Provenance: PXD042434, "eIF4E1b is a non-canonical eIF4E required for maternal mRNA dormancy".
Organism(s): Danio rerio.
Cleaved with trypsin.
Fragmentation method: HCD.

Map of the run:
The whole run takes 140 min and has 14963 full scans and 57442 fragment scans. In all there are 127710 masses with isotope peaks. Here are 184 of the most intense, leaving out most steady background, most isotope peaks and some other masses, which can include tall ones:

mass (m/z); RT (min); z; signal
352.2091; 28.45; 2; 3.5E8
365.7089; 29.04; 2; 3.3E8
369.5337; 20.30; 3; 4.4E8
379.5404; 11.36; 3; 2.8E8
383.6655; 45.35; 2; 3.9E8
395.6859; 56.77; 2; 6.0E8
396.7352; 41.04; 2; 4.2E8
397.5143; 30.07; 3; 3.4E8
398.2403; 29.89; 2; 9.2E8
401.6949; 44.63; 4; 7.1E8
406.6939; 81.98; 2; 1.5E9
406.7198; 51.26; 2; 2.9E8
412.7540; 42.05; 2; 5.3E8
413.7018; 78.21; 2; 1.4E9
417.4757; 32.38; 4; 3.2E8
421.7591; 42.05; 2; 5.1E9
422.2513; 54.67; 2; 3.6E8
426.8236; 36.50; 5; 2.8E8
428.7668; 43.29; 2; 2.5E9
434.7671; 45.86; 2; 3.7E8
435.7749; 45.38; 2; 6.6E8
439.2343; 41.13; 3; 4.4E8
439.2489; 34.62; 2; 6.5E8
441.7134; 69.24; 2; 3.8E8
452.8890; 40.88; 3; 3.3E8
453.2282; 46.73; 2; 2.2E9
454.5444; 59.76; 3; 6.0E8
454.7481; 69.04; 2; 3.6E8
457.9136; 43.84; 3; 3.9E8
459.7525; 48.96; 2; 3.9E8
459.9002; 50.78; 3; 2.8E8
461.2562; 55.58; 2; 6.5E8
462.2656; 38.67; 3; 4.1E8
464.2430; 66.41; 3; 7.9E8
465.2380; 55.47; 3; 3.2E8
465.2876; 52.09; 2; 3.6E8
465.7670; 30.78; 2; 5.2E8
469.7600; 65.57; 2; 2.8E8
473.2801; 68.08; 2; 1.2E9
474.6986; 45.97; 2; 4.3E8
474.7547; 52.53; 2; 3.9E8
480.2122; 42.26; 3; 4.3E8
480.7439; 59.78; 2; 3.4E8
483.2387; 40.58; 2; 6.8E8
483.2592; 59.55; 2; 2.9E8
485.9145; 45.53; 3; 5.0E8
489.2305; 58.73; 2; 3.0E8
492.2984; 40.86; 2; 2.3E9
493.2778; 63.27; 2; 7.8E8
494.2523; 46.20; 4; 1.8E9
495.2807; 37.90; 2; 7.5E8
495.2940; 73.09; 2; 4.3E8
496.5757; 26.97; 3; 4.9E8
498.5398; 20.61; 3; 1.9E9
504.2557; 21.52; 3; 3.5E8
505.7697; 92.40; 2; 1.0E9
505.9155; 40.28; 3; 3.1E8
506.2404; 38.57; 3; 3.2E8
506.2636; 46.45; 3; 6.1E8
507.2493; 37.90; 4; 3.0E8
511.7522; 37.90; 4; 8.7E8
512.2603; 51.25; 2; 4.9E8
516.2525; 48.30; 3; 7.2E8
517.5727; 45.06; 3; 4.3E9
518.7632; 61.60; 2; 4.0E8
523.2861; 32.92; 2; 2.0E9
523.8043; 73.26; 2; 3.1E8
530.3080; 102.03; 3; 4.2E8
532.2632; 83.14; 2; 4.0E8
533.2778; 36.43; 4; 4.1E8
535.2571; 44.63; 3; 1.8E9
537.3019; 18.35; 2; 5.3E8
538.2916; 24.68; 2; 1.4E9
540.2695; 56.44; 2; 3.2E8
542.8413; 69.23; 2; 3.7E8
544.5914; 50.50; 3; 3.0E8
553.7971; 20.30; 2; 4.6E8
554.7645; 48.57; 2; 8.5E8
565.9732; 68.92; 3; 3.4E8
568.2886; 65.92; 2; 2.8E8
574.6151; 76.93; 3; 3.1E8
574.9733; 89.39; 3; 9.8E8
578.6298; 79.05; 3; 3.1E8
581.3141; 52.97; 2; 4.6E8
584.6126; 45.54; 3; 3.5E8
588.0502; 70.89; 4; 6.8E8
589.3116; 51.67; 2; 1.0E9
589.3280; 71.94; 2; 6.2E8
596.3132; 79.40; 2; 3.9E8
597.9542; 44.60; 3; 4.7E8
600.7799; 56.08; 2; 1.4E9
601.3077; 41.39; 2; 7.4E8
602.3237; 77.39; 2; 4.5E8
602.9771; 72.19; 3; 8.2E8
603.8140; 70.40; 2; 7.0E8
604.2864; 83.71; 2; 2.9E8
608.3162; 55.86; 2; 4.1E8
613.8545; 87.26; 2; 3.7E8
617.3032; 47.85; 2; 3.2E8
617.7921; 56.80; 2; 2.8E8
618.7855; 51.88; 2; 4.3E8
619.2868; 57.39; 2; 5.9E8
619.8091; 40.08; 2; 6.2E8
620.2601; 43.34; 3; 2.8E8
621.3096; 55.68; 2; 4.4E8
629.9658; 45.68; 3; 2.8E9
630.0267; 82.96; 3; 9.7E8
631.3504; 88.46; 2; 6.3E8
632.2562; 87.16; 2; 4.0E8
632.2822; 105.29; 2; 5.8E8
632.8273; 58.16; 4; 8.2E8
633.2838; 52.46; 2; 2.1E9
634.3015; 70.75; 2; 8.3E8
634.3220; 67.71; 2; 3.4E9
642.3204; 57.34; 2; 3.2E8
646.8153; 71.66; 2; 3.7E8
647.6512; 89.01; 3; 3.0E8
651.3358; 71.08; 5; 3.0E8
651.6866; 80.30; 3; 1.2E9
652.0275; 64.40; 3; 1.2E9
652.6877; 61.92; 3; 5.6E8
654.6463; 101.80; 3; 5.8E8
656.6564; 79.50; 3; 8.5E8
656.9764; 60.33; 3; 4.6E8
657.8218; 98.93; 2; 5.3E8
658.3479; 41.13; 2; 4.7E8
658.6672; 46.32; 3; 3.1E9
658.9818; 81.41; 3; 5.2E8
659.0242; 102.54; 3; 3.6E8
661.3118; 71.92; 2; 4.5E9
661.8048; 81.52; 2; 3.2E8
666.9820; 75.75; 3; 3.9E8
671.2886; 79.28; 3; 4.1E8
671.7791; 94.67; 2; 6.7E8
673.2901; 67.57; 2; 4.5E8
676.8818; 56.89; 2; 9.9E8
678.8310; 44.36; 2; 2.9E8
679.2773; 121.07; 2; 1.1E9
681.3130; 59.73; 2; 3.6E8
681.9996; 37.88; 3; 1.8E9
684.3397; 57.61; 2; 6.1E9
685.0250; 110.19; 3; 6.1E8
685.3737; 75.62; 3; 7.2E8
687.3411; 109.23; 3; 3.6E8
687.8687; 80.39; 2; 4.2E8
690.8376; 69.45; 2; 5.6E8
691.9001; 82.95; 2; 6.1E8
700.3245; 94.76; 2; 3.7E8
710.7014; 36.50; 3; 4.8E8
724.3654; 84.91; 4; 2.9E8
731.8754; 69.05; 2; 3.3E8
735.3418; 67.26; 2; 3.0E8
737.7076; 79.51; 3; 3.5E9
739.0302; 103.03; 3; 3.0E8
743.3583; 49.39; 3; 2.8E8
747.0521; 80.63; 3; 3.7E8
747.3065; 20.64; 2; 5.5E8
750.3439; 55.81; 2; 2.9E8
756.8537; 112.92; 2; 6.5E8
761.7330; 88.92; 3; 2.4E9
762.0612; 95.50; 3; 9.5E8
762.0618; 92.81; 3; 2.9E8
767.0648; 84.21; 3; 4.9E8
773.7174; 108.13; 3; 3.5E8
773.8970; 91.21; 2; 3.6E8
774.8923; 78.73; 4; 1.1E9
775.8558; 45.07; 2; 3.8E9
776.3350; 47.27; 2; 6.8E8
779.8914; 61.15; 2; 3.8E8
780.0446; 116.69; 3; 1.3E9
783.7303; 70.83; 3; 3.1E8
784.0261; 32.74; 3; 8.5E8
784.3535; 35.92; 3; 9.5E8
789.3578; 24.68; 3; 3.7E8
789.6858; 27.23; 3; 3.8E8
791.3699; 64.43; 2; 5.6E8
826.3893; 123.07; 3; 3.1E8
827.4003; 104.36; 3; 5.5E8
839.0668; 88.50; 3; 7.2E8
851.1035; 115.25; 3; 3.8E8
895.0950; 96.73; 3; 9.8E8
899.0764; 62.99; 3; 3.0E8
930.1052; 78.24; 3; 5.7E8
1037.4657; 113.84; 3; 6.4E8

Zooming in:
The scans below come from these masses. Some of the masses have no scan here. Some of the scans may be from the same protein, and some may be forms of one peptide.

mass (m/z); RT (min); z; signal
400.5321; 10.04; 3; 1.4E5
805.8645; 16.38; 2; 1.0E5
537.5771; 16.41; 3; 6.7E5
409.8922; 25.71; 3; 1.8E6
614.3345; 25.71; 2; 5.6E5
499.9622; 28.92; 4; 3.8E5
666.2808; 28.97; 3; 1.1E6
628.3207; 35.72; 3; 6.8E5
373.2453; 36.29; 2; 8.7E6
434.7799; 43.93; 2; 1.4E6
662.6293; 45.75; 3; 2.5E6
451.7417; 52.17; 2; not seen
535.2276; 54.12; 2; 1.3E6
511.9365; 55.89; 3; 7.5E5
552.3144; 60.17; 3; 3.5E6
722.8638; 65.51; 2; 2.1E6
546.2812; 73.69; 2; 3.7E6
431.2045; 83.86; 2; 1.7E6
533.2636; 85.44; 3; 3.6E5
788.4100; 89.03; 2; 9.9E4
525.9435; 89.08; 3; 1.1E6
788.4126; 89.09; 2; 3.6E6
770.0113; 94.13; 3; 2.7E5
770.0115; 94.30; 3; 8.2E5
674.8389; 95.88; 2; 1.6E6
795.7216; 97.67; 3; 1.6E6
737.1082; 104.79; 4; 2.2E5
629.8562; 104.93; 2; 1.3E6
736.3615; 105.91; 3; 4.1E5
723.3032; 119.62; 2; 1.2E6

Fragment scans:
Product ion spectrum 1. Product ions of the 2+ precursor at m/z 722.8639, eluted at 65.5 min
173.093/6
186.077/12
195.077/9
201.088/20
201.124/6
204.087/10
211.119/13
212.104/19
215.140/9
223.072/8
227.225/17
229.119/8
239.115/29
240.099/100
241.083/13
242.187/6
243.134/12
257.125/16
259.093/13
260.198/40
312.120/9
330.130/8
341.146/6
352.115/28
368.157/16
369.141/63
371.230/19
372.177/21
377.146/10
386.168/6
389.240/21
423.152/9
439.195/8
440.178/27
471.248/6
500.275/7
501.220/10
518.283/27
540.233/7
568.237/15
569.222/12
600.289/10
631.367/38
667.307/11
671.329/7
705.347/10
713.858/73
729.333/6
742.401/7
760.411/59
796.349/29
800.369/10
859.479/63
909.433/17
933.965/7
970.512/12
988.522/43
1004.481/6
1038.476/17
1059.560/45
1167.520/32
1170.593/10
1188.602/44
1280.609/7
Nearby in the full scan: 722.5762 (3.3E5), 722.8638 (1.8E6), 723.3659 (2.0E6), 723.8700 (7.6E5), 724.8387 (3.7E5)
Fragment matches:
b2-NH3: 240.10
precursor-H2O²⁺: 713.86
b3-NH3: 369.14
y7: 859.48
y6: 760.41
y9: 1059.56
y10: 1188.60
y8: 988.52
y2: 260.20
y5: 631.37
b10-H2O: 1167.52
b7-H2O: 796.35
b2-H2O: 239.12
y4: 518.28
b4-NH3: 440.18
y3: 389.24
internal ELE: 372.18
internal EA: 201.09
y3-H2O: 371.23
b8-H2O: 909.43
b9-H2O: 1038.48
b3-H2O: 368.16
b2: 257.13
b5-H2O: 568.24
internal EE: 259.09
internal EE-H2O: 241.08
b5-NH3: 569.22
internal EL: 243.13
y8-H2O: 970.51
b6-H2O: 667.31
internal ELEE: 501.22
y10-H2O: 1170.59
internal EAE-H2O: 312.12
internal EL-CO: 215.14
b4-H2O: 439.20
internal EV: 229.12
internal EAE: 330.13
y6-H2O: 742.40
y4-H2O: 500.28
b11-H2O: 1280.61
internal EA-CO: 173.09
b3: 386.17
y2-H2O: 242.19
internal EVEL: 471.25
internal EV-CO: 201.12
Interpretation: QQEAEVELEELK - 99%
Protein: Caldesmon 1a isoform X1 (cald1a, A0AC58J5D2)

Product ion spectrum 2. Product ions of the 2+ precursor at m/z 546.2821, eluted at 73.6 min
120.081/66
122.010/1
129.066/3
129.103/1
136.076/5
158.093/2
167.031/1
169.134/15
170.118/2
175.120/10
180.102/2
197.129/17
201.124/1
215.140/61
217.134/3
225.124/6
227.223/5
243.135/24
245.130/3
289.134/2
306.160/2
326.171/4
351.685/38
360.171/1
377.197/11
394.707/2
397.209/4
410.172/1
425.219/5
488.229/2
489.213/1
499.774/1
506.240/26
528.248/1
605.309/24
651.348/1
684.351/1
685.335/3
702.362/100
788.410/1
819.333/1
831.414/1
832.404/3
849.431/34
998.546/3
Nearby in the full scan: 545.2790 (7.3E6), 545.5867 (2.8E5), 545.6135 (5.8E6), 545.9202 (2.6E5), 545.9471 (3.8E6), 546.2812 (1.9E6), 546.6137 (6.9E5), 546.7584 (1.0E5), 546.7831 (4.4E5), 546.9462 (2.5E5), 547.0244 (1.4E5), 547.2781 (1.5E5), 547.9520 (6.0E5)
Fragment matches:
y6: 702.36
imm F: 120.08
a2: 215.14
y6²⁺: 351.69
y7: 849.43
y4: 506.24
y5: 605.31
b2: 243.14
internal PV: 197.13
internal PV-CO: 169.13
y3: 377.20
y1: 175.12
b2-H2O: 225.12
y7²⁺: 425.22
internal PVEA: 397.21
internal PVE: 326.17
internal FP-CO: 217.13
y6-NH3: 685.34
internal FP: 245.13
y7-NH3: 832.40
y2-NH3: 289.13
y4-H2O: 488.23
y1-NH3: 158.09
y2: 306.16
y6-H2O: 684.35
y4-NH3: 489.21
internal PVEAM: 528.25
y7-H2O: 831.41
y3-NH3: 360.17
Interpretation: EIFPVEAMR - 99%
Protein: Isobutyryl-CoA dehydrogenase, mitochondrial (acad8, Q7ZYY0)

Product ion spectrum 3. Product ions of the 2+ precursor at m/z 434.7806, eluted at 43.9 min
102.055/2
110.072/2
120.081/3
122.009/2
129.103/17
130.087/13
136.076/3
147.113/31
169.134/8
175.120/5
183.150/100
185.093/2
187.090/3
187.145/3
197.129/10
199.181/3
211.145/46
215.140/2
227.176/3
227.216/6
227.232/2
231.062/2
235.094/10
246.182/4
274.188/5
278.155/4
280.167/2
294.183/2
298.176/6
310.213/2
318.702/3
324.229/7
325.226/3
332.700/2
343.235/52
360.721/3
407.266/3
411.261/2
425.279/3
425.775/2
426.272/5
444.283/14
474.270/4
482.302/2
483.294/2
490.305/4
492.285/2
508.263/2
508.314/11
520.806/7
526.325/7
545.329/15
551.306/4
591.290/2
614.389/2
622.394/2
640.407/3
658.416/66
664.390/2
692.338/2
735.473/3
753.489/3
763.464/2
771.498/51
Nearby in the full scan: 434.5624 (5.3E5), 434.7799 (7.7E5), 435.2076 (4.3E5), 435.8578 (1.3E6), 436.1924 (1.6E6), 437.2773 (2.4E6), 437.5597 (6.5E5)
Fragment matches:
a2: 183.15
y6: 658.42
y3: 343.24
y7: 771.50
b2: 211.15
y1: 147.11
y1-H2O: 129.10
y5: 545.33
y4: 444.28
y1-NH3: 130.09
b5-H2O: 508.31
internal PV: 197.13
internal PV-CO: 169.13
b5: 526.33
b3: 324.23
internal TPV: 298.18
y4-H2O: 426.27
y2: 246.18
y3-H2O: 325.23
y6-H2O: 640.41
b4-H2O: 407.27
y7-H2O: 753.49
internal LT-CO: 187.15
internal LL: 227.18
internal LL-CO: 199.18
b4: 425.28
internal TPV-H2O: 280.17
precursor-H2O²⁺: 425.78
internal LT: 215.14
Interpretation: PLLTTPVK - 99%
Protein: Protein kinase C-binding protein 1,-like (prkcbp1l, F1QYK7)

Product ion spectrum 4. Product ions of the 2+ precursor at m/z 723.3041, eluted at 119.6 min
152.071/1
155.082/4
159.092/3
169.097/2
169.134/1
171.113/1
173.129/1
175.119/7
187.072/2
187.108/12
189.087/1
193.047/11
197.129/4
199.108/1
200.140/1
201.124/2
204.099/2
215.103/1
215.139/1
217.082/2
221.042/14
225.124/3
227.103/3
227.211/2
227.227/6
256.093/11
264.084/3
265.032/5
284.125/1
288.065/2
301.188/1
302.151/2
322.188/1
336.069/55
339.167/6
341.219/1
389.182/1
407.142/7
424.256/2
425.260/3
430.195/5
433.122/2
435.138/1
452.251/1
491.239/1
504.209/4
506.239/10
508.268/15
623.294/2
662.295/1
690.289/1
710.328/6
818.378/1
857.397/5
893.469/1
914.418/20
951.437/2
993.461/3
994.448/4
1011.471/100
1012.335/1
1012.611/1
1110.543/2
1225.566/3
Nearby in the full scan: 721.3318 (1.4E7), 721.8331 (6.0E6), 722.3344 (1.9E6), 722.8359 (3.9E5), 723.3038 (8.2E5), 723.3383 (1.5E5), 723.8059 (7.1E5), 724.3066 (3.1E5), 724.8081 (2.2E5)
Fragment matches:
y8: 1011.47
b3: 336.07
y7: 914.42
y3: 508.27
b2: 221.04
internal DV-CO: 187.11
a2: 193.05
y8²⁺: 506.24
y1: 175.12
a4: 407.14
y5: 710.33
internal C[+45.9877]D: 265.03
y6: 857.40
y8-NH3: 994.45
internal PG: 155.08
internal PGFSD: 504.21
internal VP: 197.13
imm W: 159.09
y10: 1225.57
y8-H2O: 993.46
y9: 1110.54
y4: 623.29
internal PGF: 302.15
internal PGFSDW: 690.29
b4: 435.14
y2: 322.19
internal PGFS: 389.18
internal DV: 215.10
internal VP-CO: 169.13
y3-NH3: 491.24
Interpretation: AC[+45.9877]DVPGFSDWFR - 90%
Protein: Uncharacterized protein isoform X1 (si:dkey-9i23.4, A0AC58JDU4)

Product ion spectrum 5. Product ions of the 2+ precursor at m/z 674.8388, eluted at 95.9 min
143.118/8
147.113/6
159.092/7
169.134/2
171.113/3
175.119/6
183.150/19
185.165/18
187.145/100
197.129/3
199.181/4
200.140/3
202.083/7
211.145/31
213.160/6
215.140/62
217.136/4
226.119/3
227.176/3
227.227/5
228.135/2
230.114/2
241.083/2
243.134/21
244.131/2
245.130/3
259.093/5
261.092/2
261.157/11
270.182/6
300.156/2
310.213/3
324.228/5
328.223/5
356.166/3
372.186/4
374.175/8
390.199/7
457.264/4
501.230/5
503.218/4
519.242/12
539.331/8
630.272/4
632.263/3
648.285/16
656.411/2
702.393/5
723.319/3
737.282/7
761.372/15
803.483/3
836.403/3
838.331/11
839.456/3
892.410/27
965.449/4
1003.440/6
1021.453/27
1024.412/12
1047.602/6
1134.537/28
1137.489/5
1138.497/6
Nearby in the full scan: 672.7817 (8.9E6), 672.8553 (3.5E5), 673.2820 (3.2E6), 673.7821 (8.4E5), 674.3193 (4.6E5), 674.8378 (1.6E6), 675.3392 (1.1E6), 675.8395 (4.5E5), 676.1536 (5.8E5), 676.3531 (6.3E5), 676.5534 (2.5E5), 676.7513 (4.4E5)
Fragment matches:
a2: 187.15
b2: 215.14
y9: 1134.54
y7: 892.41
y8: 1021.45
internal LE: 243.13
y5: 648.29
y6: 761.37
y4: 519.24
y2: 261.16
internal LEM: 374.18
y3: 390.20
y1: 147.11
y8-H2O: 1003.44
b3: 328.22
y4-H2O: 501.23
internal EE: 259.09
y3-H2O: 372.19
y5-H2O: 630.27
internal ML-CO: 217.14
internal EMLE: 503.22
internal LL-CO: 199.18
b4: 457.26
internal ML: 245.13
internal LEM-H2O: 356.17
b3-H2O: 310.21
b2-H2O: 197.13
internal LL: 227.18
internal EM: 261.09
internal EE-H2O: 241.08
y2-NH3: 244.13
Interpretation: TLLEMLEEENK - 99%
Protein: Glycoprotein-N-acetylgalactosamine 3-beta-galactosyltransferase 1-B (c1galt1lb, Q7SYI5)

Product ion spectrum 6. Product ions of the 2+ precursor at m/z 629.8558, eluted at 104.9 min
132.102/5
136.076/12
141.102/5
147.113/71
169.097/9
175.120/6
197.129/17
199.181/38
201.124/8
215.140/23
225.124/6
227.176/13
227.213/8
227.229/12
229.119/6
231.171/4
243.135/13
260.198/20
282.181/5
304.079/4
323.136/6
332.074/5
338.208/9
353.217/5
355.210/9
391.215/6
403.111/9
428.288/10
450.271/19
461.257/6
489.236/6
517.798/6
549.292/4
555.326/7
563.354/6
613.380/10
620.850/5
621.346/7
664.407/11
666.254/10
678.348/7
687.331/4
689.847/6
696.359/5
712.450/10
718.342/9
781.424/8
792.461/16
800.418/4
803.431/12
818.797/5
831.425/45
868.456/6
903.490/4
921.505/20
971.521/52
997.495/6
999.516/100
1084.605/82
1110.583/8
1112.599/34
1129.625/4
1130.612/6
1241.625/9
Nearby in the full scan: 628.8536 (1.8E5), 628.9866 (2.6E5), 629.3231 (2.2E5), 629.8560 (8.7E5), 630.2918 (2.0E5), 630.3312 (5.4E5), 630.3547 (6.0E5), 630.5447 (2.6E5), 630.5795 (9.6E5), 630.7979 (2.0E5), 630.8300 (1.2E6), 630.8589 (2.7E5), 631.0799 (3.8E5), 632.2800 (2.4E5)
Fragment matches: none made
Interpretation: unassigned

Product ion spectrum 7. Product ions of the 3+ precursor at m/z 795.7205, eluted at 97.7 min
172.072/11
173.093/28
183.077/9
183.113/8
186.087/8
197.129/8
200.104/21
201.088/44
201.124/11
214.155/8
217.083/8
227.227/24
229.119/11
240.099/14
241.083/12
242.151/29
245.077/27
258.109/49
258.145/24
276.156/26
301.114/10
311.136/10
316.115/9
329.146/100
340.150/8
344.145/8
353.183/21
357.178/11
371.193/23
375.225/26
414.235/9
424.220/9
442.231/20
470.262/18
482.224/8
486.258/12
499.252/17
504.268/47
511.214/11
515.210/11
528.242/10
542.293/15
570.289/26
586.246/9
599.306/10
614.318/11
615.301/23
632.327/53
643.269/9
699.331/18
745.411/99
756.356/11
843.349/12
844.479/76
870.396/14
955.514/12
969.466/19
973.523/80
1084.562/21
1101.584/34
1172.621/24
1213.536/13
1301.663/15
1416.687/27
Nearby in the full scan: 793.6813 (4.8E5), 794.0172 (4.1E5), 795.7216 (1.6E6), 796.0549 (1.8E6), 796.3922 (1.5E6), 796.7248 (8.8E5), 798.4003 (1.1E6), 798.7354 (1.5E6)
Fragment matches:
b3: 329.15
y6: 745.41
y8: 973.52
y7: 844.48
y5: 632.33
internal EQ: 258.11
y4: 504.27
b2: 201.09
y9: 1101.58
internal QL: 242.15
a2: 173.09
internal DE: 245.08
y12: 1416.69
b6: 570.29
y3: 375.23
y2: 276.16
y2-H2O: 258.15
y10: 1172.62
y5-NH3: 615.30
internal EQL: 371.19
internal AQ: 200.10
y9-NH3: 1084.56
internal EQL-H2O: 353.18
b4: 442.23
b10: 969.47
internal QEVL: 470.26
b7: 699.33
b5: 499.25
y9-H2O²⁺: 542.29
y11: 1301.66
b9: 870.40
internal EQ-H2O: 240.10
b12: 1213.54
y4-H2O: 486.26
y8-H2O: 955.51
internal QEV: 357.18
b8: 756.36
y5-H2O: 614.32
internal EV: 229.12
internal EV-CO: 201.12
internal GN: 172.07
b3-H2O: 311.14
internal EGN: 301.11
internal DEA: 316.12
b4-H2O: 424.22
b2-H2O: 183.08
a4: 414.24
internal DE-CO: 217.08
internal QL-CO: 214.16
b5-NH3: 482.22
internal VDE: 344.15
Interpretation: AEQLGAEGNVDEAQEVLQEVEK - 99%
Protein: RNA-binding protein Luc7-like 1 isoform X1 (luc7l, A0A8M2BA63)

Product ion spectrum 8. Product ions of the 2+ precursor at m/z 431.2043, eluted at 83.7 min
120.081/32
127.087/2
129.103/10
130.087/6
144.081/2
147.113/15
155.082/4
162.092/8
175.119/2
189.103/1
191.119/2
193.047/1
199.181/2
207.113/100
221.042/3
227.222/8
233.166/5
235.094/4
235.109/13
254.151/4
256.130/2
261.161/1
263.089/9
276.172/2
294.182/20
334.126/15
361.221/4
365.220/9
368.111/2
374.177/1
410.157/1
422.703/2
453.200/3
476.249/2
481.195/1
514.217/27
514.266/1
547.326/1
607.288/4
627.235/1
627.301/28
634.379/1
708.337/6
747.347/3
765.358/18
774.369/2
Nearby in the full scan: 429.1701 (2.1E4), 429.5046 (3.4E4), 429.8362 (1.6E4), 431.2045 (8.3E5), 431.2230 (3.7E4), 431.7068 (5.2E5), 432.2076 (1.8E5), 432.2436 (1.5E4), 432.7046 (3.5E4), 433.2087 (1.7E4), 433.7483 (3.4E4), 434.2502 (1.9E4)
Fragment matches:
a2: 207.11
imm F: 120.08
y5: 627.30
y4: 514.22
y2: 294.18
internal IC[+45.9877]A: 334.13
y1: 147.11
b2: 235.11
y1-H2O: 129.10
y3: 365.22
internal IC[+45.9877]: 263.09
y1-NH3: 130.09
internal FI-CO: 233.17
internal IC[+45.9877]-CO: 235.09
internal C[+45.9877]A: 221.04
y6: 774.37
y2-H2O: 276.17
internal C[+45.9877]AF: 368.11
internal FI: 261.16
internal C[+45.9877]A-CO: 193.05
internal FIC[+45.9877]: 410.16
internal FIC[+45.9877]A: 481.20
Interpretation: SFIC[+45.9877]AFK - 90%
Protein: Uncharacterized protein isoform X1 (si:dkey-9i23.4, A0AC58JDU4)

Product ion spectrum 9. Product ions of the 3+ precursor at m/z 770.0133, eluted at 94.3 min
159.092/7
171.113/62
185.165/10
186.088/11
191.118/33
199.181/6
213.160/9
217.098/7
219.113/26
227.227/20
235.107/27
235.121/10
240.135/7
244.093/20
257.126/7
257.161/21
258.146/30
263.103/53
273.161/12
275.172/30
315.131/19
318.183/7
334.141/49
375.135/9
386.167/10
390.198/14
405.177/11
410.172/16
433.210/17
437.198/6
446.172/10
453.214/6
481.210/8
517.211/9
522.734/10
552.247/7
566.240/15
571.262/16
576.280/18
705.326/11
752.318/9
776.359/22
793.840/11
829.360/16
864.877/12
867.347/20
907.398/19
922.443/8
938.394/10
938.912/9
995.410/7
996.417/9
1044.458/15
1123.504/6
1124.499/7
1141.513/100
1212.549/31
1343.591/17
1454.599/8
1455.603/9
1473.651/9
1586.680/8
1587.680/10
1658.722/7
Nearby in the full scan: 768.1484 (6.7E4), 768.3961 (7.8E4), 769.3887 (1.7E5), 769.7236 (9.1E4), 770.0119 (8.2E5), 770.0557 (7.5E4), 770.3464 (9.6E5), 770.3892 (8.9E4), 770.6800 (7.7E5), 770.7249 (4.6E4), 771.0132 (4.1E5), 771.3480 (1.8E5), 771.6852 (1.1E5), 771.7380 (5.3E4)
Fragment matches:
y9: 1141.51
b2: 171.11
internal FD: 263.10
internal AFD: 334.14
internal AF-CO: 191.12
y10: 1212.55
y2-NH3: 258.15
y2: 275.17
internal FD-CO: 235.11
internal AF: 219.11
y6: 776.36
y2-H2O: 257.16
internal NE: 244.09
y7: 907.40
internal ANE: 315.13
y4: 576.28
y11: 1343.59
b4: 433.21
y14²⁺: 829.36
internal FDF: 410.17
y9²⁺: 571.26
y8: 1044.46
internal PHMAE: 566.24
y3: 390.20
y15²⁺: 864.88
internal DFAA: 405.18
y13²⁺: 793.84
internal AN: 186.09
y5: 705.33
internal PH: 235.12
y13 M+1: 1587.68
y8²⁺: 522.73
internal ANEM: 446.17
internal AANE: 386.17
internal NEM: 375.14
internal PHMAEW: 752.32
y12-NH3: 1455.60
internal AFDF: 481.21
y13: 1586.68
y9-NH3: 1124.50
internal AAN: 257.13
imm W: 159.09
b3: 318.18
y9-H2O: 1123.50
internal MAPH: 437.20
Interpretation: VAFDFAANEMAPHMAEWDQK - 99%
Protein: Isobutyryl-CoA dehydrogenase, mitochondrial (acad8, Q7ZYY0)

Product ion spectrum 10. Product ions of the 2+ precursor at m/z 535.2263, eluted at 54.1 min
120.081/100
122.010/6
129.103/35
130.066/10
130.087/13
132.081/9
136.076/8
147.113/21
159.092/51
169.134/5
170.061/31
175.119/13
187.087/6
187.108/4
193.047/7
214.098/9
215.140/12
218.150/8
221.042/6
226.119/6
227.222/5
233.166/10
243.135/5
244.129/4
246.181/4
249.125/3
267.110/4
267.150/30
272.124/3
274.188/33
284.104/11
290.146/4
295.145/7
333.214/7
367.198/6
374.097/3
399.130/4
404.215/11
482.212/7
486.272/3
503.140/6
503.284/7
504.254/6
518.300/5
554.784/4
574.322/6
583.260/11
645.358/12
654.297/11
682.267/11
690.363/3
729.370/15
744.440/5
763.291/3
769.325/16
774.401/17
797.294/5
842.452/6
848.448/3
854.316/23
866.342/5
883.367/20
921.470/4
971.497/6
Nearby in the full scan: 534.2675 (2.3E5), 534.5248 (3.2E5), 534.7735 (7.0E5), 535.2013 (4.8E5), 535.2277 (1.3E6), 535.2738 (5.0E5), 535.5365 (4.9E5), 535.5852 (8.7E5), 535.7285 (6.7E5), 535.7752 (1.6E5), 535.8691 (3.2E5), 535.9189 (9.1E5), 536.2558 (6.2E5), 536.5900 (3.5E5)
Fragment matches:
imm W: 159.09
y1-H2O: 129.10
y1: 147.11
y8: 883.37
y7: 769.33
y1-NH3: 130.09
b2-NH3: 284.10
y6: 654.30
y5: 583.26
y4: 482.21
y3: 333.21
y8-NH3: 866.34
y2: 246.18
b3-NH3: 399.13
Interpretation: WNDATC[+45.9877]SVK - 90%
Protein: Uncharacterized protein isoform X1 (si:dkey-9i23.4, A0AC58JDU4)

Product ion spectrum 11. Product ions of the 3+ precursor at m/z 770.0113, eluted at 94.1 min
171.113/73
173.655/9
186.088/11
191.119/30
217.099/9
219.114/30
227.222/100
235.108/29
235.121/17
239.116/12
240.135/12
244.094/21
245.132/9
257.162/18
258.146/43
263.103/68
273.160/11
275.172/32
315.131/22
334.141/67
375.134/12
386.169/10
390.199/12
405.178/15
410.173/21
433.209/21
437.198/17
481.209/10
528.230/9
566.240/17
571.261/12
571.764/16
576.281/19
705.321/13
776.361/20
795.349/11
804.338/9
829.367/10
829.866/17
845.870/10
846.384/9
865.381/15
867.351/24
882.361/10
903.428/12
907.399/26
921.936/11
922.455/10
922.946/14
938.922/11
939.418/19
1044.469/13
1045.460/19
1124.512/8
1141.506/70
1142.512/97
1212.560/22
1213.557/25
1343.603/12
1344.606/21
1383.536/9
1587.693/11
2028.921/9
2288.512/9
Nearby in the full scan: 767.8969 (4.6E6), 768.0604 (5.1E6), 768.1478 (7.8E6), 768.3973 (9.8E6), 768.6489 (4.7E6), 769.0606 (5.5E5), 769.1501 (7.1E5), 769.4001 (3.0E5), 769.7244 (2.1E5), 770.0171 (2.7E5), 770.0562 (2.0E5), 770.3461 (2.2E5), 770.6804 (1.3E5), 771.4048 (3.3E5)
The same precursor as scan 9 and at about the same time. Recurring here: that scan's y6, y7, y8, y9, y9²⁺, y10, y11 and y14²⁺.
Fragment matches:
y9 M+1: 1142.51
b2: 171.11
y9: 1141.51
internal AFD: 334.14
y2-NH3: 258.15
y2: 275.17
y7: 907.40
y10 M+1: 1213.56
y10: 1212.56
internal ANE: 315.13
internal FDF: 410.17
b4: 433.21
y6: 776.36
y4: 576.28
y2-H2O: 257.16
y14²⁺ M+1: 829.87
internal PHMAE: 566.24
internal MAPH: 437.20
y9²⁺ M+1: 571.76
internal DFAA: 405.18
y8: 1044.47
y5: 705.32
y11: 1343.60
y9²⁺: 571.26
internal NEM: 375.13
y3: 390.20
internal AFDF: 481.21
internal AANE: 386.17
y14²⁺: 829.37
Interpretation: VAFDFAANEMAPHMAEWDQK - 99%
Protein: Isobutyryl-CoA dehydrogenase, mitochondrial (acad8, Q7ZYY0)

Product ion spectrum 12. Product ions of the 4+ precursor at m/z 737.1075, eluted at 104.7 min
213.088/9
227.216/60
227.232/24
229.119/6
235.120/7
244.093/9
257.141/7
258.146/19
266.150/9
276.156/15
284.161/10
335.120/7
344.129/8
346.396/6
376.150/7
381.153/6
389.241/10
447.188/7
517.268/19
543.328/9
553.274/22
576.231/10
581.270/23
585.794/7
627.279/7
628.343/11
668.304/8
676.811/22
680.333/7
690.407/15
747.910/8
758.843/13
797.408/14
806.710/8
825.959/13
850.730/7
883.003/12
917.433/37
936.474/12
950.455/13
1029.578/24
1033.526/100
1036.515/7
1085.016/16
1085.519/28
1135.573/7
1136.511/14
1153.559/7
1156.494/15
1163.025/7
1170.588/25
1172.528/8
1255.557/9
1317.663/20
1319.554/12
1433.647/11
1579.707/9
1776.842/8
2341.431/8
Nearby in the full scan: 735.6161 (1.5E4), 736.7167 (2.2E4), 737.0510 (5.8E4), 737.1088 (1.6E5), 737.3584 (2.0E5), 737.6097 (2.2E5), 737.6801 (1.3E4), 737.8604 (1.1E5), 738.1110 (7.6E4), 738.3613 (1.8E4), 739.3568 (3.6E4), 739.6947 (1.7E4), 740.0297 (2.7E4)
Fragment matches:
y9: 1033.53
y18²⁺ M+1: 1085.52
y10: 1170.59
b12²⁺: 676.81
y11: 1317.66
y9²⁺: 517.27
y2-H2O: 258.15
y18²⁺: 1085.02
y2: 276.16
y6: 690.41
y13²⁺: 797.41
y8: 936.47
internal PDYAE: 576.23
b3: 284.16
y3: 389.24
b3-H2O: 266.15
internal PMD: 344.13
b12-NH3²⁺: 668.30
y15-NH3: 1776.84
internal PDY: 376.15
y19²⁺: 1153.56
y10²⁺: 585.79
internal PDYA: 447.19
internal DQH: 381.15
Interpretation: PVSLDQHPDYAEYIFHPMDLSTLEK - 90%
Protein: Protein kinase C-binding protein 1,-like (prkcbp1l, F1QYK7)

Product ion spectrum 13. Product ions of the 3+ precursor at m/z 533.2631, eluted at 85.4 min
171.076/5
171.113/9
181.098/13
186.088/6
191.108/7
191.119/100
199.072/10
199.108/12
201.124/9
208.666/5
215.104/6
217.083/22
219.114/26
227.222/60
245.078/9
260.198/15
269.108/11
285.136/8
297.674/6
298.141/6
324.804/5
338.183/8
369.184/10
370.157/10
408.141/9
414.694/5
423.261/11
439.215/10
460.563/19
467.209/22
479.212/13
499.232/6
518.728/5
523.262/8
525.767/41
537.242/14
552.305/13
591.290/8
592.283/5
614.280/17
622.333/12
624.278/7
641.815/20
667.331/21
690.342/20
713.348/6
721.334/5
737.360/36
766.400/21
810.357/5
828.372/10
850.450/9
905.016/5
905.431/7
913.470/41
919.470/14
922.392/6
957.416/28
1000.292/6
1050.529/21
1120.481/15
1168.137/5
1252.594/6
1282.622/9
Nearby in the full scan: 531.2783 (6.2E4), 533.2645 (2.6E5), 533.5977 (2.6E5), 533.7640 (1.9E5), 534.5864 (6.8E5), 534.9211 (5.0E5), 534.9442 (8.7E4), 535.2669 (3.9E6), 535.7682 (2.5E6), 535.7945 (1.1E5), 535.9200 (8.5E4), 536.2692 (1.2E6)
Fragment matches:
a2: 191.12
y8²⁺: 525.77
y7: 913.47
b2: 219.11
internal PTMH: 467.21
y8: 1050.53
y6: 766.40
y5: 667.33
y10²⁺: 641.82
y11²⁺: 690.34
y11³⁺: 460.56
internal PTMHF: 614.28
y2: 260.20
y4: 552.31
y3: 423.26
internal TMH: 370.16
internal DEY: 408.14
y10: 1282.62
y9²⁺: 591.29
internal PTMHFV: 713.35
internal HFVD: 499.23
Interpretation: FAPTMHFVDEYLK - 99%
Protein: Inositol 1,4,5-trisphosphate receptor (itpr2, A0A8M9PQQ3)

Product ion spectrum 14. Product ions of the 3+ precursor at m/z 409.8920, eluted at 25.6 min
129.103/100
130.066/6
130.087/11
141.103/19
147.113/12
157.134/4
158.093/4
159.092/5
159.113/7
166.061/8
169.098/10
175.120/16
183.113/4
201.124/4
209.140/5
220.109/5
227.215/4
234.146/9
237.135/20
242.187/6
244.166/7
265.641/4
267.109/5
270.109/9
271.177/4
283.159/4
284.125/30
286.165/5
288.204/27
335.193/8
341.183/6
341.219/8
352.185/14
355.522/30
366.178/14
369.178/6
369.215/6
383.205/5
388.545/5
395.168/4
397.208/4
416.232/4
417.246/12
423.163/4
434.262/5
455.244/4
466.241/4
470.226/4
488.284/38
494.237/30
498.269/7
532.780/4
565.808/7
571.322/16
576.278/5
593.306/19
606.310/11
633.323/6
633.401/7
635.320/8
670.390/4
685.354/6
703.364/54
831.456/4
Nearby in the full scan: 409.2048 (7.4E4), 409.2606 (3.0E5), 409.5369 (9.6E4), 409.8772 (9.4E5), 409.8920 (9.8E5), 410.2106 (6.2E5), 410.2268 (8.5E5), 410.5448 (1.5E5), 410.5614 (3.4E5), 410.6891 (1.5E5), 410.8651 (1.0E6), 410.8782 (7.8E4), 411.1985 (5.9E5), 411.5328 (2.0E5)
Fragment matches:
y1-H2O: 129.10
y7: 703.36
b3: 284.13
a2: 141.10
y7²⁺: 352.19
y1: 147.11
y6: 606.31
y1-NH3: 130.09
b2: 169.10
y2: 234.15
internal PGD: 270.11
y3: 335.19
y11²⁺: 565.81
a4: 369.22
y7-H2O: 685.35
internal PGDV: 369.18
y4: 434.26
y8²⁺: 416.23
y8: 831.46
b4: 397.21
internal PGDVT: 470.23
Interpretation: PADLKPGDVTSK - 99%
Protein: Caldesmon 1a isoform X1 (cald1a, A0AC58J5D2)

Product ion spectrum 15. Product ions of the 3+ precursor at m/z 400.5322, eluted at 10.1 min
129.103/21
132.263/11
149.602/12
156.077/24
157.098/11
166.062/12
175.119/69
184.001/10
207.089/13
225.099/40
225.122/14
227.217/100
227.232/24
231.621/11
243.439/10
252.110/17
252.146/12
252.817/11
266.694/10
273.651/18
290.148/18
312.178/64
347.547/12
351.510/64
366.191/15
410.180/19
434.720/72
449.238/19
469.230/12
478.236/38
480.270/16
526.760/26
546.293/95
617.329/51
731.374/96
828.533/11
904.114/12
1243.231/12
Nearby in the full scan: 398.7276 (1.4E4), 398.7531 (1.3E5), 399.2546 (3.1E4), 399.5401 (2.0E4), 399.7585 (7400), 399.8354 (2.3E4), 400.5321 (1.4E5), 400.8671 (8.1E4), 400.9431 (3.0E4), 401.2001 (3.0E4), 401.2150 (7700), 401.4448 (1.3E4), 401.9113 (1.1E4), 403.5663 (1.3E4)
Fragment matches:
y6: 731.37
y4: 546.29
y7²⁺: 434.72
y1: 175.12
y9³⁺: 351.51
y2: 312.18
y5: 617.33
internal SH: 225.10
y8²⁺: 478.24
y9²⁺: 526.76
internal SHNA: 410.18
y3: 449.24
y7³⁺: 290.15
y4²⁺: 273.65
internal HN: 252.11
y6²⁺: 366.19
y3²⁺: 225.12
internal SH-H2O: 207.09
y8-H2O²⁺: 469.23
Interpretation: FPSHNAPHHR - 99%
Protein: Nuclear pore complex protein Nup160 (nup160, A0AB32TC69)

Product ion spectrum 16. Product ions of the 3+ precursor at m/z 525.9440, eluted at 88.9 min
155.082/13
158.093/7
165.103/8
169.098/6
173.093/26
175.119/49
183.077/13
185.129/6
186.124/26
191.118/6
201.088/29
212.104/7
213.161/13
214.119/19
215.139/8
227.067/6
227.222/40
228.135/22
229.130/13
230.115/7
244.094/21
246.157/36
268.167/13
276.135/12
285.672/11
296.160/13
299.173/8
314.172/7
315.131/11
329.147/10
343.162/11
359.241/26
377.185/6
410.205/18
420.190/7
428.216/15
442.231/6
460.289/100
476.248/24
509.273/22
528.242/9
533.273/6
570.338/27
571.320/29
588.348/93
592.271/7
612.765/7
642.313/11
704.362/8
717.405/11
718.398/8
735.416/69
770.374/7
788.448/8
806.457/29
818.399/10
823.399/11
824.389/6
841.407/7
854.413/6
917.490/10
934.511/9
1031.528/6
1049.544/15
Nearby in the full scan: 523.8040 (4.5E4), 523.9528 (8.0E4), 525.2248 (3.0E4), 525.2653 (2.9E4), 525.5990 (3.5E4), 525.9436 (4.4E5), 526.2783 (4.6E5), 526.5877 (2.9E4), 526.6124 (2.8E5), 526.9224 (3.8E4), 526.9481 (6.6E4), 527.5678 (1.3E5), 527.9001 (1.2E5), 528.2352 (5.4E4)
Fragment matches:
y4: 460.29
y5: 588.35
y6: 735.42
y1: 175.12
y2: 246.16
b2: 201.09
y5-NH3: 571.32
y7: 806.46
y5-H2O: 570.34
internal NV-CO: 186.12
a2: 173.09
y3: 359.24
b5-H2O: 509.27
internal IN: 228.14
internal DQ: 244.09
internal NV: 214.12
b4-H2O: 410.21
b4: 428.22
y9: 1049.54
b2-H2O: 183.08
b3-H2O: 296.16
y2-NH3: 229.13
internal FQ: 276.14
b8-H2O: 823.40
internal DQA: 315.13
y6-H2O: 717.41
y5-H2O²⁺: 285.67
internal VDQ: 343.16
b6: 642.31
y8-NH3: 917.49
internal NVD: 329.15
y8: 934.51
internal AIN: 299.17
internal TI: 215.14
y7-H2O: 788.45
b3: 314.17
b8: 841.41
b7: 770.37
internal QT-H2O: 212.10
internal QT: 230.12
y1-NH3: 158.09
internal INVD: 442.23
internal FQT: 377.19
y9-H2O: 1031.53
internal AI: 185.13
Interpretation: EAINVDQAFQTIAR - 99%
Protein: a variant or close relative of RAB7, member RAS oncogene family (rab7a, Q7T2C6)

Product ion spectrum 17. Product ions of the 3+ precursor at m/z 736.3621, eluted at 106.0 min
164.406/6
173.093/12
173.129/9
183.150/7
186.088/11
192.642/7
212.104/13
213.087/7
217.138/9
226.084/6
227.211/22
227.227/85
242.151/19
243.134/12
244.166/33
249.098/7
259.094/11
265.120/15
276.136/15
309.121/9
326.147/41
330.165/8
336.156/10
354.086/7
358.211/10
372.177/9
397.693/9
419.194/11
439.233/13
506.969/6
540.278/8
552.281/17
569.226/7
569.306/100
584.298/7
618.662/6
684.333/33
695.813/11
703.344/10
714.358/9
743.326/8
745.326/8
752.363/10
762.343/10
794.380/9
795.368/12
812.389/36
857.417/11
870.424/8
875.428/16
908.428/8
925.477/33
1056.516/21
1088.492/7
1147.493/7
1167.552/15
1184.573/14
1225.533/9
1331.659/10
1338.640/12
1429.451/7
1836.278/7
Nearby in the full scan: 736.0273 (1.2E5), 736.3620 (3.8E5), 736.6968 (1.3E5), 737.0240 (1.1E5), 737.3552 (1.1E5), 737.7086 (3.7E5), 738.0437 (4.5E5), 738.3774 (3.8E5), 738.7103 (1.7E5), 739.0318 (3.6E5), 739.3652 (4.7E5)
Fragment matches:
y5: 569.31
internal PNN: 326.15
y7: 812.39
y6: 684.33
y8: 925.48
y2: 244.17
y9: 1056.52
internal LQ: 242.15
y5-NH3: 552.28
b8: 875.43
internal FQ: 276.14
y10-NH3: 1167.55
internal YT: 265.12
y10: 1184.57
internal PN: 212.10
internal PNNL: 439.23
b2: 173.09
y7-NH3: 795.37
b8-H2O: 857.42
b4-H2O: 419.19
y3: 358.21
b7: 762.34
b3: 336.16
y12-NH3²⁺: 714.36
y7-H2O: 794.38
y7-H2O²⁺: 397.69
internal DP: 213.09
Interpretation: TAYTPNNLFQMLQDPNNPK as its M+1 isotope - 99%
Protein: Protein kinase C-binding protein 1,-like (prkcbp1l, F1QYK7)

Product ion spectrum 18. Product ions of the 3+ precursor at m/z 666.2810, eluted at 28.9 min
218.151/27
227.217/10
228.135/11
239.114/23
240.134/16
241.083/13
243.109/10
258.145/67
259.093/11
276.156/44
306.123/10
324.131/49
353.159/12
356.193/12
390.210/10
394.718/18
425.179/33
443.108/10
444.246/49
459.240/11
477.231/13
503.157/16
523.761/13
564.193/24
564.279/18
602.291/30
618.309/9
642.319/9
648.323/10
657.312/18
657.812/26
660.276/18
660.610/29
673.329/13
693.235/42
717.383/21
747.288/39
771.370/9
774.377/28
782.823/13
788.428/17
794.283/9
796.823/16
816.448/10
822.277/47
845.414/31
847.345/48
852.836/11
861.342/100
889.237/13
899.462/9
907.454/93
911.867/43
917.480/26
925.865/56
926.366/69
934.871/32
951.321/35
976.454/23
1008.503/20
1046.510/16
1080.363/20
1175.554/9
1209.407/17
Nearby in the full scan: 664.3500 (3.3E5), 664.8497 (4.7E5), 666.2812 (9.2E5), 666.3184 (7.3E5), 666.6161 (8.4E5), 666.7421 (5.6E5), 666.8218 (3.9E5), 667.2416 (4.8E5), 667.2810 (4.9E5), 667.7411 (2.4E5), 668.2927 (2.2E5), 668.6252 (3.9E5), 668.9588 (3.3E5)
Fragment matches:
b13²⁺: 861.34
b14²⁺ M+1: 926.37
y2-H2O: 258.15
b14²⁺: 925.87
b6: 822.28
y2: 276.16
b5: 693.24
b11²⁺: 747.29
b7: 951.32
precursor-NH3³⁺: 660.61
b4: 564.19
b8: 1080.36
y6²⁺: 394.72
precursor-H2O³⁺: 660.28
y6: 788.43
b9: 1209.41
y8: 1046.51
b12²⁺: 796.82
internal EE-H2O: 241.08
y8²⁺: 523.76
internal EE: 259.09
b13-NH3²⁺: 852.84
y7²⁺: 459.24
a6: 794.28
y9: 1175.55
y7-H2O: 899.46
Interpretation: C[+45.9877]REEEEEEEQRVEEK - 90%
Protein: Caldesmon 1a isoform X1 (cald1a, A0AC58J5D2)

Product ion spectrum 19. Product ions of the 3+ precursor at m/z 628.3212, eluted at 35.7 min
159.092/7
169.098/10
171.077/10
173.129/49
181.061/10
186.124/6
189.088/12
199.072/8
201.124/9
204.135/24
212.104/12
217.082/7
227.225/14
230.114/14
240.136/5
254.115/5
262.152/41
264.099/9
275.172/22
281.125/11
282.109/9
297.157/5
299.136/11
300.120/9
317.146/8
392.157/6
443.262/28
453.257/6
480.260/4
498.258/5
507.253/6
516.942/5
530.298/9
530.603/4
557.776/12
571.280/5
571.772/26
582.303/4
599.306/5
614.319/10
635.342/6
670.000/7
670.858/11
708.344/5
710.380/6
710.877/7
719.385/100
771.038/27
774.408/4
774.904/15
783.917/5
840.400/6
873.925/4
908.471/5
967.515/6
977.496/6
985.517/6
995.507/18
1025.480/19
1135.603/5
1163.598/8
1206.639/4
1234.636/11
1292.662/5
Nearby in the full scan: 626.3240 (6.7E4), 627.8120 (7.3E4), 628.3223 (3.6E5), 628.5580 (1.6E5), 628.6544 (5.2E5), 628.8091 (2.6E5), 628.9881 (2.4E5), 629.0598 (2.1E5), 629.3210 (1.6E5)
Fragment matches:
y14²⁺: 719.39
y5: 443.26
y2: 204.14
y3: 275.17
y15-NH3²⁺: 774.90
internal TQ: 230.11
a2: 189.09
internal TQ-H2O: 212.10
internal STQ-H2O: 299.14
y13²⁺: 670.86
internal PA: 169.10
b3-H2O: 300.12
y6: 530.30
b2-H2O: 199.07
internal STQ: 317.15
imm W: 159.09
b2: 217.08
y14-NH3²⁺: 710.88
y12²⁺: 635.34
y14-H2O²⁺: 710.38
y10: 985.52
internal PAQR: 453.26
y2-H2O: 186.12
internal QPA: 297.16
internal PAA: 240.14
y15-H2O²⁺: 774.41
Interpretation: ESTQPAQRPATWSPAAGK - 99%
Protein: Protein kinase C-binding protein 1,-like (prkcbp1l, F1QYK7)

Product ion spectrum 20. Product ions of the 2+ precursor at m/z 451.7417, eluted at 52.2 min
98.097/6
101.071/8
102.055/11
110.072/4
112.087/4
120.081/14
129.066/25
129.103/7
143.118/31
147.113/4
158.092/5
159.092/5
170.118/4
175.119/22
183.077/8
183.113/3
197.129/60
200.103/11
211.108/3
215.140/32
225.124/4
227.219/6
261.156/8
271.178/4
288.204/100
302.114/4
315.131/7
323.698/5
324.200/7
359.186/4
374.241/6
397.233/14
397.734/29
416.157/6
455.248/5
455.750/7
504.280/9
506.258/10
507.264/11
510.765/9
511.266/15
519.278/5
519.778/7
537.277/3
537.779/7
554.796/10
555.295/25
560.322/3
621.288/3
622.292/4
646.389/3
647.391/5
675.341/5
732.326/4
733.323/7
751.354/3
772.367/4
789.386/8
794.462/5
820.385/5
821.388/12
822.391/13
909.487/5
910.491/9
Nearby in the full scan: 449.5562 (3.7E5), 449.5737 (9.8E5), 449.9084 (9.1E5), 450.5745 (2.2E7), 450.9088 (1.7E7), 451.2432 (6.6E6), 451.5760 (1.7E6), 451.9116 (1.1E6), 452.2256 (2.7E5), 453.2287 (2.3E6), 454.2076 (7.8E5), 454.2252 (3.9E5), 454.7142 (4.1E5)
Fragment matches:
y2: 261.16
y6: 789.39
y1-H2O: 129.10
y3: 374.24
y5: 675.34
imm W: 159.09
y1: 147.11
y6-NH3: 772.37
y4: 560.32
b2-NH3: 211.11
Interpretation: INDWLNK - 90%
Protein: Caldesmon 1a isoform X1 (cald1a, A0AC58J5D2)

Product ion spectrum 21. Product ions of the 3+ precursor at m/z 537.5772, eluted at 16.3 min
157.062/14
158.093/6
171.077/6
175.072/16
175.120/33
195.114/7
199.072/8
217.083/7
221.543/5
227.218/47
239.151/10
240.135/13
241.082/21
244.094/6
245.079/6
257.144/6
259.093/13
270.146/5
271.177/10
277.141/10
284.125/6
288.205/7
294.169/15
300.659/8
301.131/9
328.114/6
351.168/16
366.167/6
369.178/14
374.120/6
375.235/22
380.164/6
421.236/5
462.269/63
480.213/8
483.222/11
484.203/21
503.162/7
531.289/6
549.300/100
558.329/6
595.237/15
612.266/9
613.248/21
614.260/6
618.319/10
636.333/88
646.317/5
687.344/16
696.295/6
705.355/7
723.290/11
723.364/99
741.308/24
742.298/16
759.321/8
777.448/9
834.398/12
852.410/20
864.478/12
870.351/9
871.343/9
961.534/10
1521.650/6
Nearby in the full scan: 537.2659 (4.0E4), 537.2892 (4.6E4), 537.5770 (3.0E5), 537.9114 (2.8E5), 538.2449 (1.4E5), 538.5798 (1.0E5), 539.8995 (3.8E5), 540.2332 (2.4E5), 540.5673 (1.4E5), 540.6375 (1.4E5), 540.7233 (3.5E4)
Fragment matches:
y5: 549.30
y7: 723.36
y6: 636.33
y4: 462.27
y1: 175.12
b6-H2O: 741.31
y3: 375.24
b5-NH3: 613.25
b4-NH3: 484.20
internal EE-H2O: 241.08
y8: 852.41
internal SS: 175.07
b6-NH3: 742.30
b3-NH3: 369.18
internal SS-H2O: 157.06
b2-NH3: 240.14
internal EE: 259.09
y8-H2O: 834.40
b4-H2O: 483.22
y6-H2O: 618.32
y2-NH3: 271.18
b2-H2O: 239.15
b7-NH3: 871.34
b5-H2O: 612.27
b7-H2O: 870.35
b6: 759.32
internal ES-H2O: 199.07
y7-H2O: 705.36
internal ES: 217.08
y2: 288.21
internal EDEE: 503.16
internal ED: 245.08
y5-H2O: 531.29
internal EDE: 374.12
y1-NH3: 158.09
b6²⁺: 380.16
Interpretation: QKEDEEESSSSSLR - 99%
Protein: Caldesmon 1a isoform X1 (cald1a, A0AC58J5D2)

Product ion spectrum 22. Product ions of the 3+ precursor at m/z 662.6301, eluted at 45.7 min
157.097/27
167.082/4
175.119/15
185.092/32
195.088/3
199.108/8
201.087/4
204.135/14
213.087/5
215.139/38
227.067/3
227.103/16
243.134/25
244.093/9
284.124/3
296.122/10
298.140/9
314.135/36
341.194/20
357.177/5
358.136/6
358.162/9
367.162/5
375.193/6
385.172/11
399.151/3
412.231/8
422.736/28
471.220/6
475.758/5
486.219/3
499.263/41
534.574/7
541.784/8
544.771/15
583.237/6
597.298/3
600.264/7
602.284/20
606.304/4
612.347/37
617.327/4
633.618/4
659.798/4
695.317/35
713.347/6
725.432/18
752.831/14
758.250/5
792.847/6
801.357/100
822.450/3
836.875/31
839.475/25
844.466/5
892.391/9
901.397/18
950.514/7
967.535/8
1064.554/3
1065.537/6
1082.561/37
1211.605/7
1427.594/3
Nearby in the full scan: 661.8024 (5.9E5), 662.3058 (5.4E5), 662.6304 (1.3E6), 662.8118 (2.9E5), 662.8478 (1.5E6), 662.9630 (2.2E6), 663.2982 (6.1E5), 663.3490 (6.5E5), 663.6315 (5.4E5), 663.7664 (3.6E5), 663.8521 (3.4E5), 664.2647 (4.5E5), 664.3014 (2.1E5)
Fragment matches:
y14²⁺: 801.36
internal LE-CO: 215.14
b3: 314.14
y12²⁺: 695.32
b2: 185.09
y15²⁺: 836.88
y7²⁺: 422.74
a2: 157.10
internal LE: 243.13
y10²⁺: 602.28
y16²⁺: 901.40
internal PE: 227.10
y9²⁺: 544.77
y1: 175.12
y13²⁺: 752.83
b4: 385.17
b3-H2O: 296.12
y16-H2O²⁺: 892.39
internal PEA: 298.14
internal PE-CO: 199.11
y14-NH3²⁺: 792.85
y7: 844.47
internal PD: 213.09
a4: 357.18
b4-H2O: 367.16
internal EA: 201.09
y11²⁺: 659.80
y5: 617.33
b2-H2O: 167.08
y17³⁺: 633.62
internal APD: 284.12
internal PDAD: 399.15
Interpretation: SPEAPDADDEDARLEAER - 99%
Protein: Caldesmon 1a isoform X1 (cald1a, A0AC58J5D2)

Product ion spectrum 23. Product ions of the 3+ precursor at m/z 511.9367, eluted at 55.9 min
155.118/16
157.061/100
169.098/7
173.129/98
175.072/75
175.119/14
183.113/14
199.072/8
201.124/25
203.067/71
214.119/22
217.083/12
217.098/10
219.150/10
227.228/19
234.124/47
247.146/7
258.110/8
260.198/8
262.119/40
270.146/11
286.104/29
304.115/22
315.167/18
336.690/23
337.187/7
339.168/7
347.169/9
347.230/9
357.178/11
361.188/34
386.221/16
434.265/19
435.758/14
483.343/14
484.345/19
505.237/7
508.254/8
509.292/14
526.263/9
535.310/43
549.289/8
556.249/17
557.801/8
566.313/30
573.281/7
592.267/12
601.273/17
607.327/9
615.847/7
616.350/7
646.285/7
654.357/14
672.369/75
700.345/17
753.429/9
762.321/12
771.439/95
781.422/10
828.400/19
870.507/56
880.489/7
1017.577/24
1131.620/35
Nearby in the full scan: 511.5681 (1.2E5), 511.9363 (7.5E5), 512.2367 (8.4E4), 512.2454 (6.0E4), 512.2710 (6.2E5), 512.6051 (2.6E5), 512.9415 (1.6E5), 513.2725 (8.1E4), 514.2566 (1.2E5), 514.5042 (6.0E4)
Fragment matches:
internal TV-CO: 173.13
y7: 771.44
a2: 175.07
y6: 672.37
b2: 203.07
y8: 870.51
internal NF-CO: 234.12
y5: 535.31
internal NF: 262.12
y10: 1131.62
internal VNF: 361.19
y10²⁺: 566.31
b3-H2O: 286.10
internal TV: 201.12
y9: 1017.58
y6²⁺: 336.69
b3: 304.12
internal VN: 214.12
y4: 434.27
internal TVN: 315.17
y7²⁺: 386.22
y8²⁺: 435.76
y6-H2O: 654.36
internal TV-H2O: 183.11
y9²⁺: 509.29
internal DT: 217.08
internal FV-CO: 219.15
y7-H2O: 753.43
y3: 347.23
y2: 260.20
internal DT-H2O: 199.07
y10-NH3²⁺: 557.80
b6-H2O: 646.29
y11²⁺ M+1: 616.35
y11²⁺: 615.85
internal FV: 247.15
Interpretation: SDTVNFVVHTSSLK - 99%
Protein: Zona pellucida protein C (zpcx, Q32LQ5)

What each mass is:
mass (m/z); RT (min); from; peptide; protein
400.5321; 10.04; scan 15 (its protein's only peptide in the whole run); FPSHNAPHHR; nup160 (rests on one peptide)
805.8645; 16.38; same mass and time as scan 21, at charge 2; QKEDEEESSSSSLR; cald1a
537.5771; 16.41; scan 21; QKEDEEESSSSSLR; cald1a
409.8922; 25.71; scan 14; PADLKPGDVTSK; cald1a
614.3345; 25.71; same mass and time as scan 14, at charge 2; PADLKPGDVTSK; cald1a
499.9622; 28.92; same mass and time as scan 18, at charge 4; C[+45.9877]REEEEEEEQRVEEK; cald1a
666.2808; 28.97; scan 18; C[+45.9877]REEEEEEEQRVEEK; cald1a
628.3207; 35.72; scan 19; ESTQPAQRPATWSPAAGK; prkcbp1l
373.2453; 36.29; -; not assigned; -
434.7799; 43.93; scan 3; PLLTTPVK; prkcbp1l
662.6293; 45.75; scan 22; SPEAPDADDEDARLEAER; cald1a
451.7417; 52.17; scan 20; INDWLNK; cald1a
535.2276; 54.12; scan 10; WNDATC[+45.9877]SVK; si:dkey-9i23.4
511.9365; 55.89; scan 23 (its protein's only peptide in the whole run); SDTVNFVVHTSSLK; zpcx (rests on one peptide)
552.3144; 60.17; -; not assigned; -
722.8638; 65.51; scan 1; QQEAEVELEELK; cald1a
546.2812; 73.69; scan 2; EIFPVEAMR; acad8
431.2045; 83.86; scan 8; SFIC[+45.9877]AFK; si:dkey-9i23.4
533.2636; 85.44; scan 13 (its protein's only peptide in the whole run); FAPTMHFVDEYLK; itpr2 (rests on one peptide)
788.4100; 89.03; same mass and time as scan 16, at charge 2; EAINVDQAFQTIAR; a variant or close relative of rab7a
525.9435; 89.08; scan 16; EAINVDQAFQTIAR; a variant or close relative of rab7a
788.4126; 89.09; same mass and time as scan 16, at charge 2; EAINVDQAFQTIAR; a variant or close relative of rab7a
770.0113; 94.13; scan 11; VAFDFAANEMAPHMAEWDQK; acad8
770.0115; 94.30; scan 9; VAFDFAANEMAPHMAEWDQK; acad8
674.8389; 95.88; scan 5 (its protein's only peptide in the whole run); TLLEMLEEENK; c1galt1lb (rests on one peptide)
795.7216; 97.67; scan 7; AEQLGAEGNVDEAQEVLQEVEK; luc7l
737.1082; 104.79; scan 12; PVSLDQHPDYAEYIFHPMDLSTLEK; prkcbp1l
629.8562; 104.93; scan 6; not assigned; -
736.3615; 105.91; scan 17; TAYTPNNLFQMLQDPNNPK as its M+1 isotope; prkcbp1l
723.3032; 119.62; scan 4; AC[+45.9877]DVPGFSDWFR; si:dkey-9i23.4

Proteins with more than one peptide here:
- Scans 1, 14, 18, 20, 21 and 22: 6 peptides of Caldesmon 1a isoform X1 (cald1a, A0AC58J5D2). These scans cover residues 122-135, 171-185, 323-340, 364-375, 550-556 and 568-579 of its 608 residues.
- Scans 2, 9 and 11: 2 peptides of Isobutyryl-CoA dehydrogenase, mitochondrial (acad8, Q7ZYY0). These scans cover residues 53-81 of its 418 residues.
- Scans 3, 12, 17 and 19: 4 peptides of Protein kinase C-binding protein 1,-like (prkcbp1l, F1QYK7). These scans cover residues 196-220, 387-405, 504-511 and 829-846 of its 1131 residues.
- Scans 4, 8 and 10: 3 peptides of Uncharacterized protein isoform X1 (si:dkey-9i23.4, A0AC58JDU4). These scans cover residues 43-54, 163-171 and 173-179 of its 189 residues.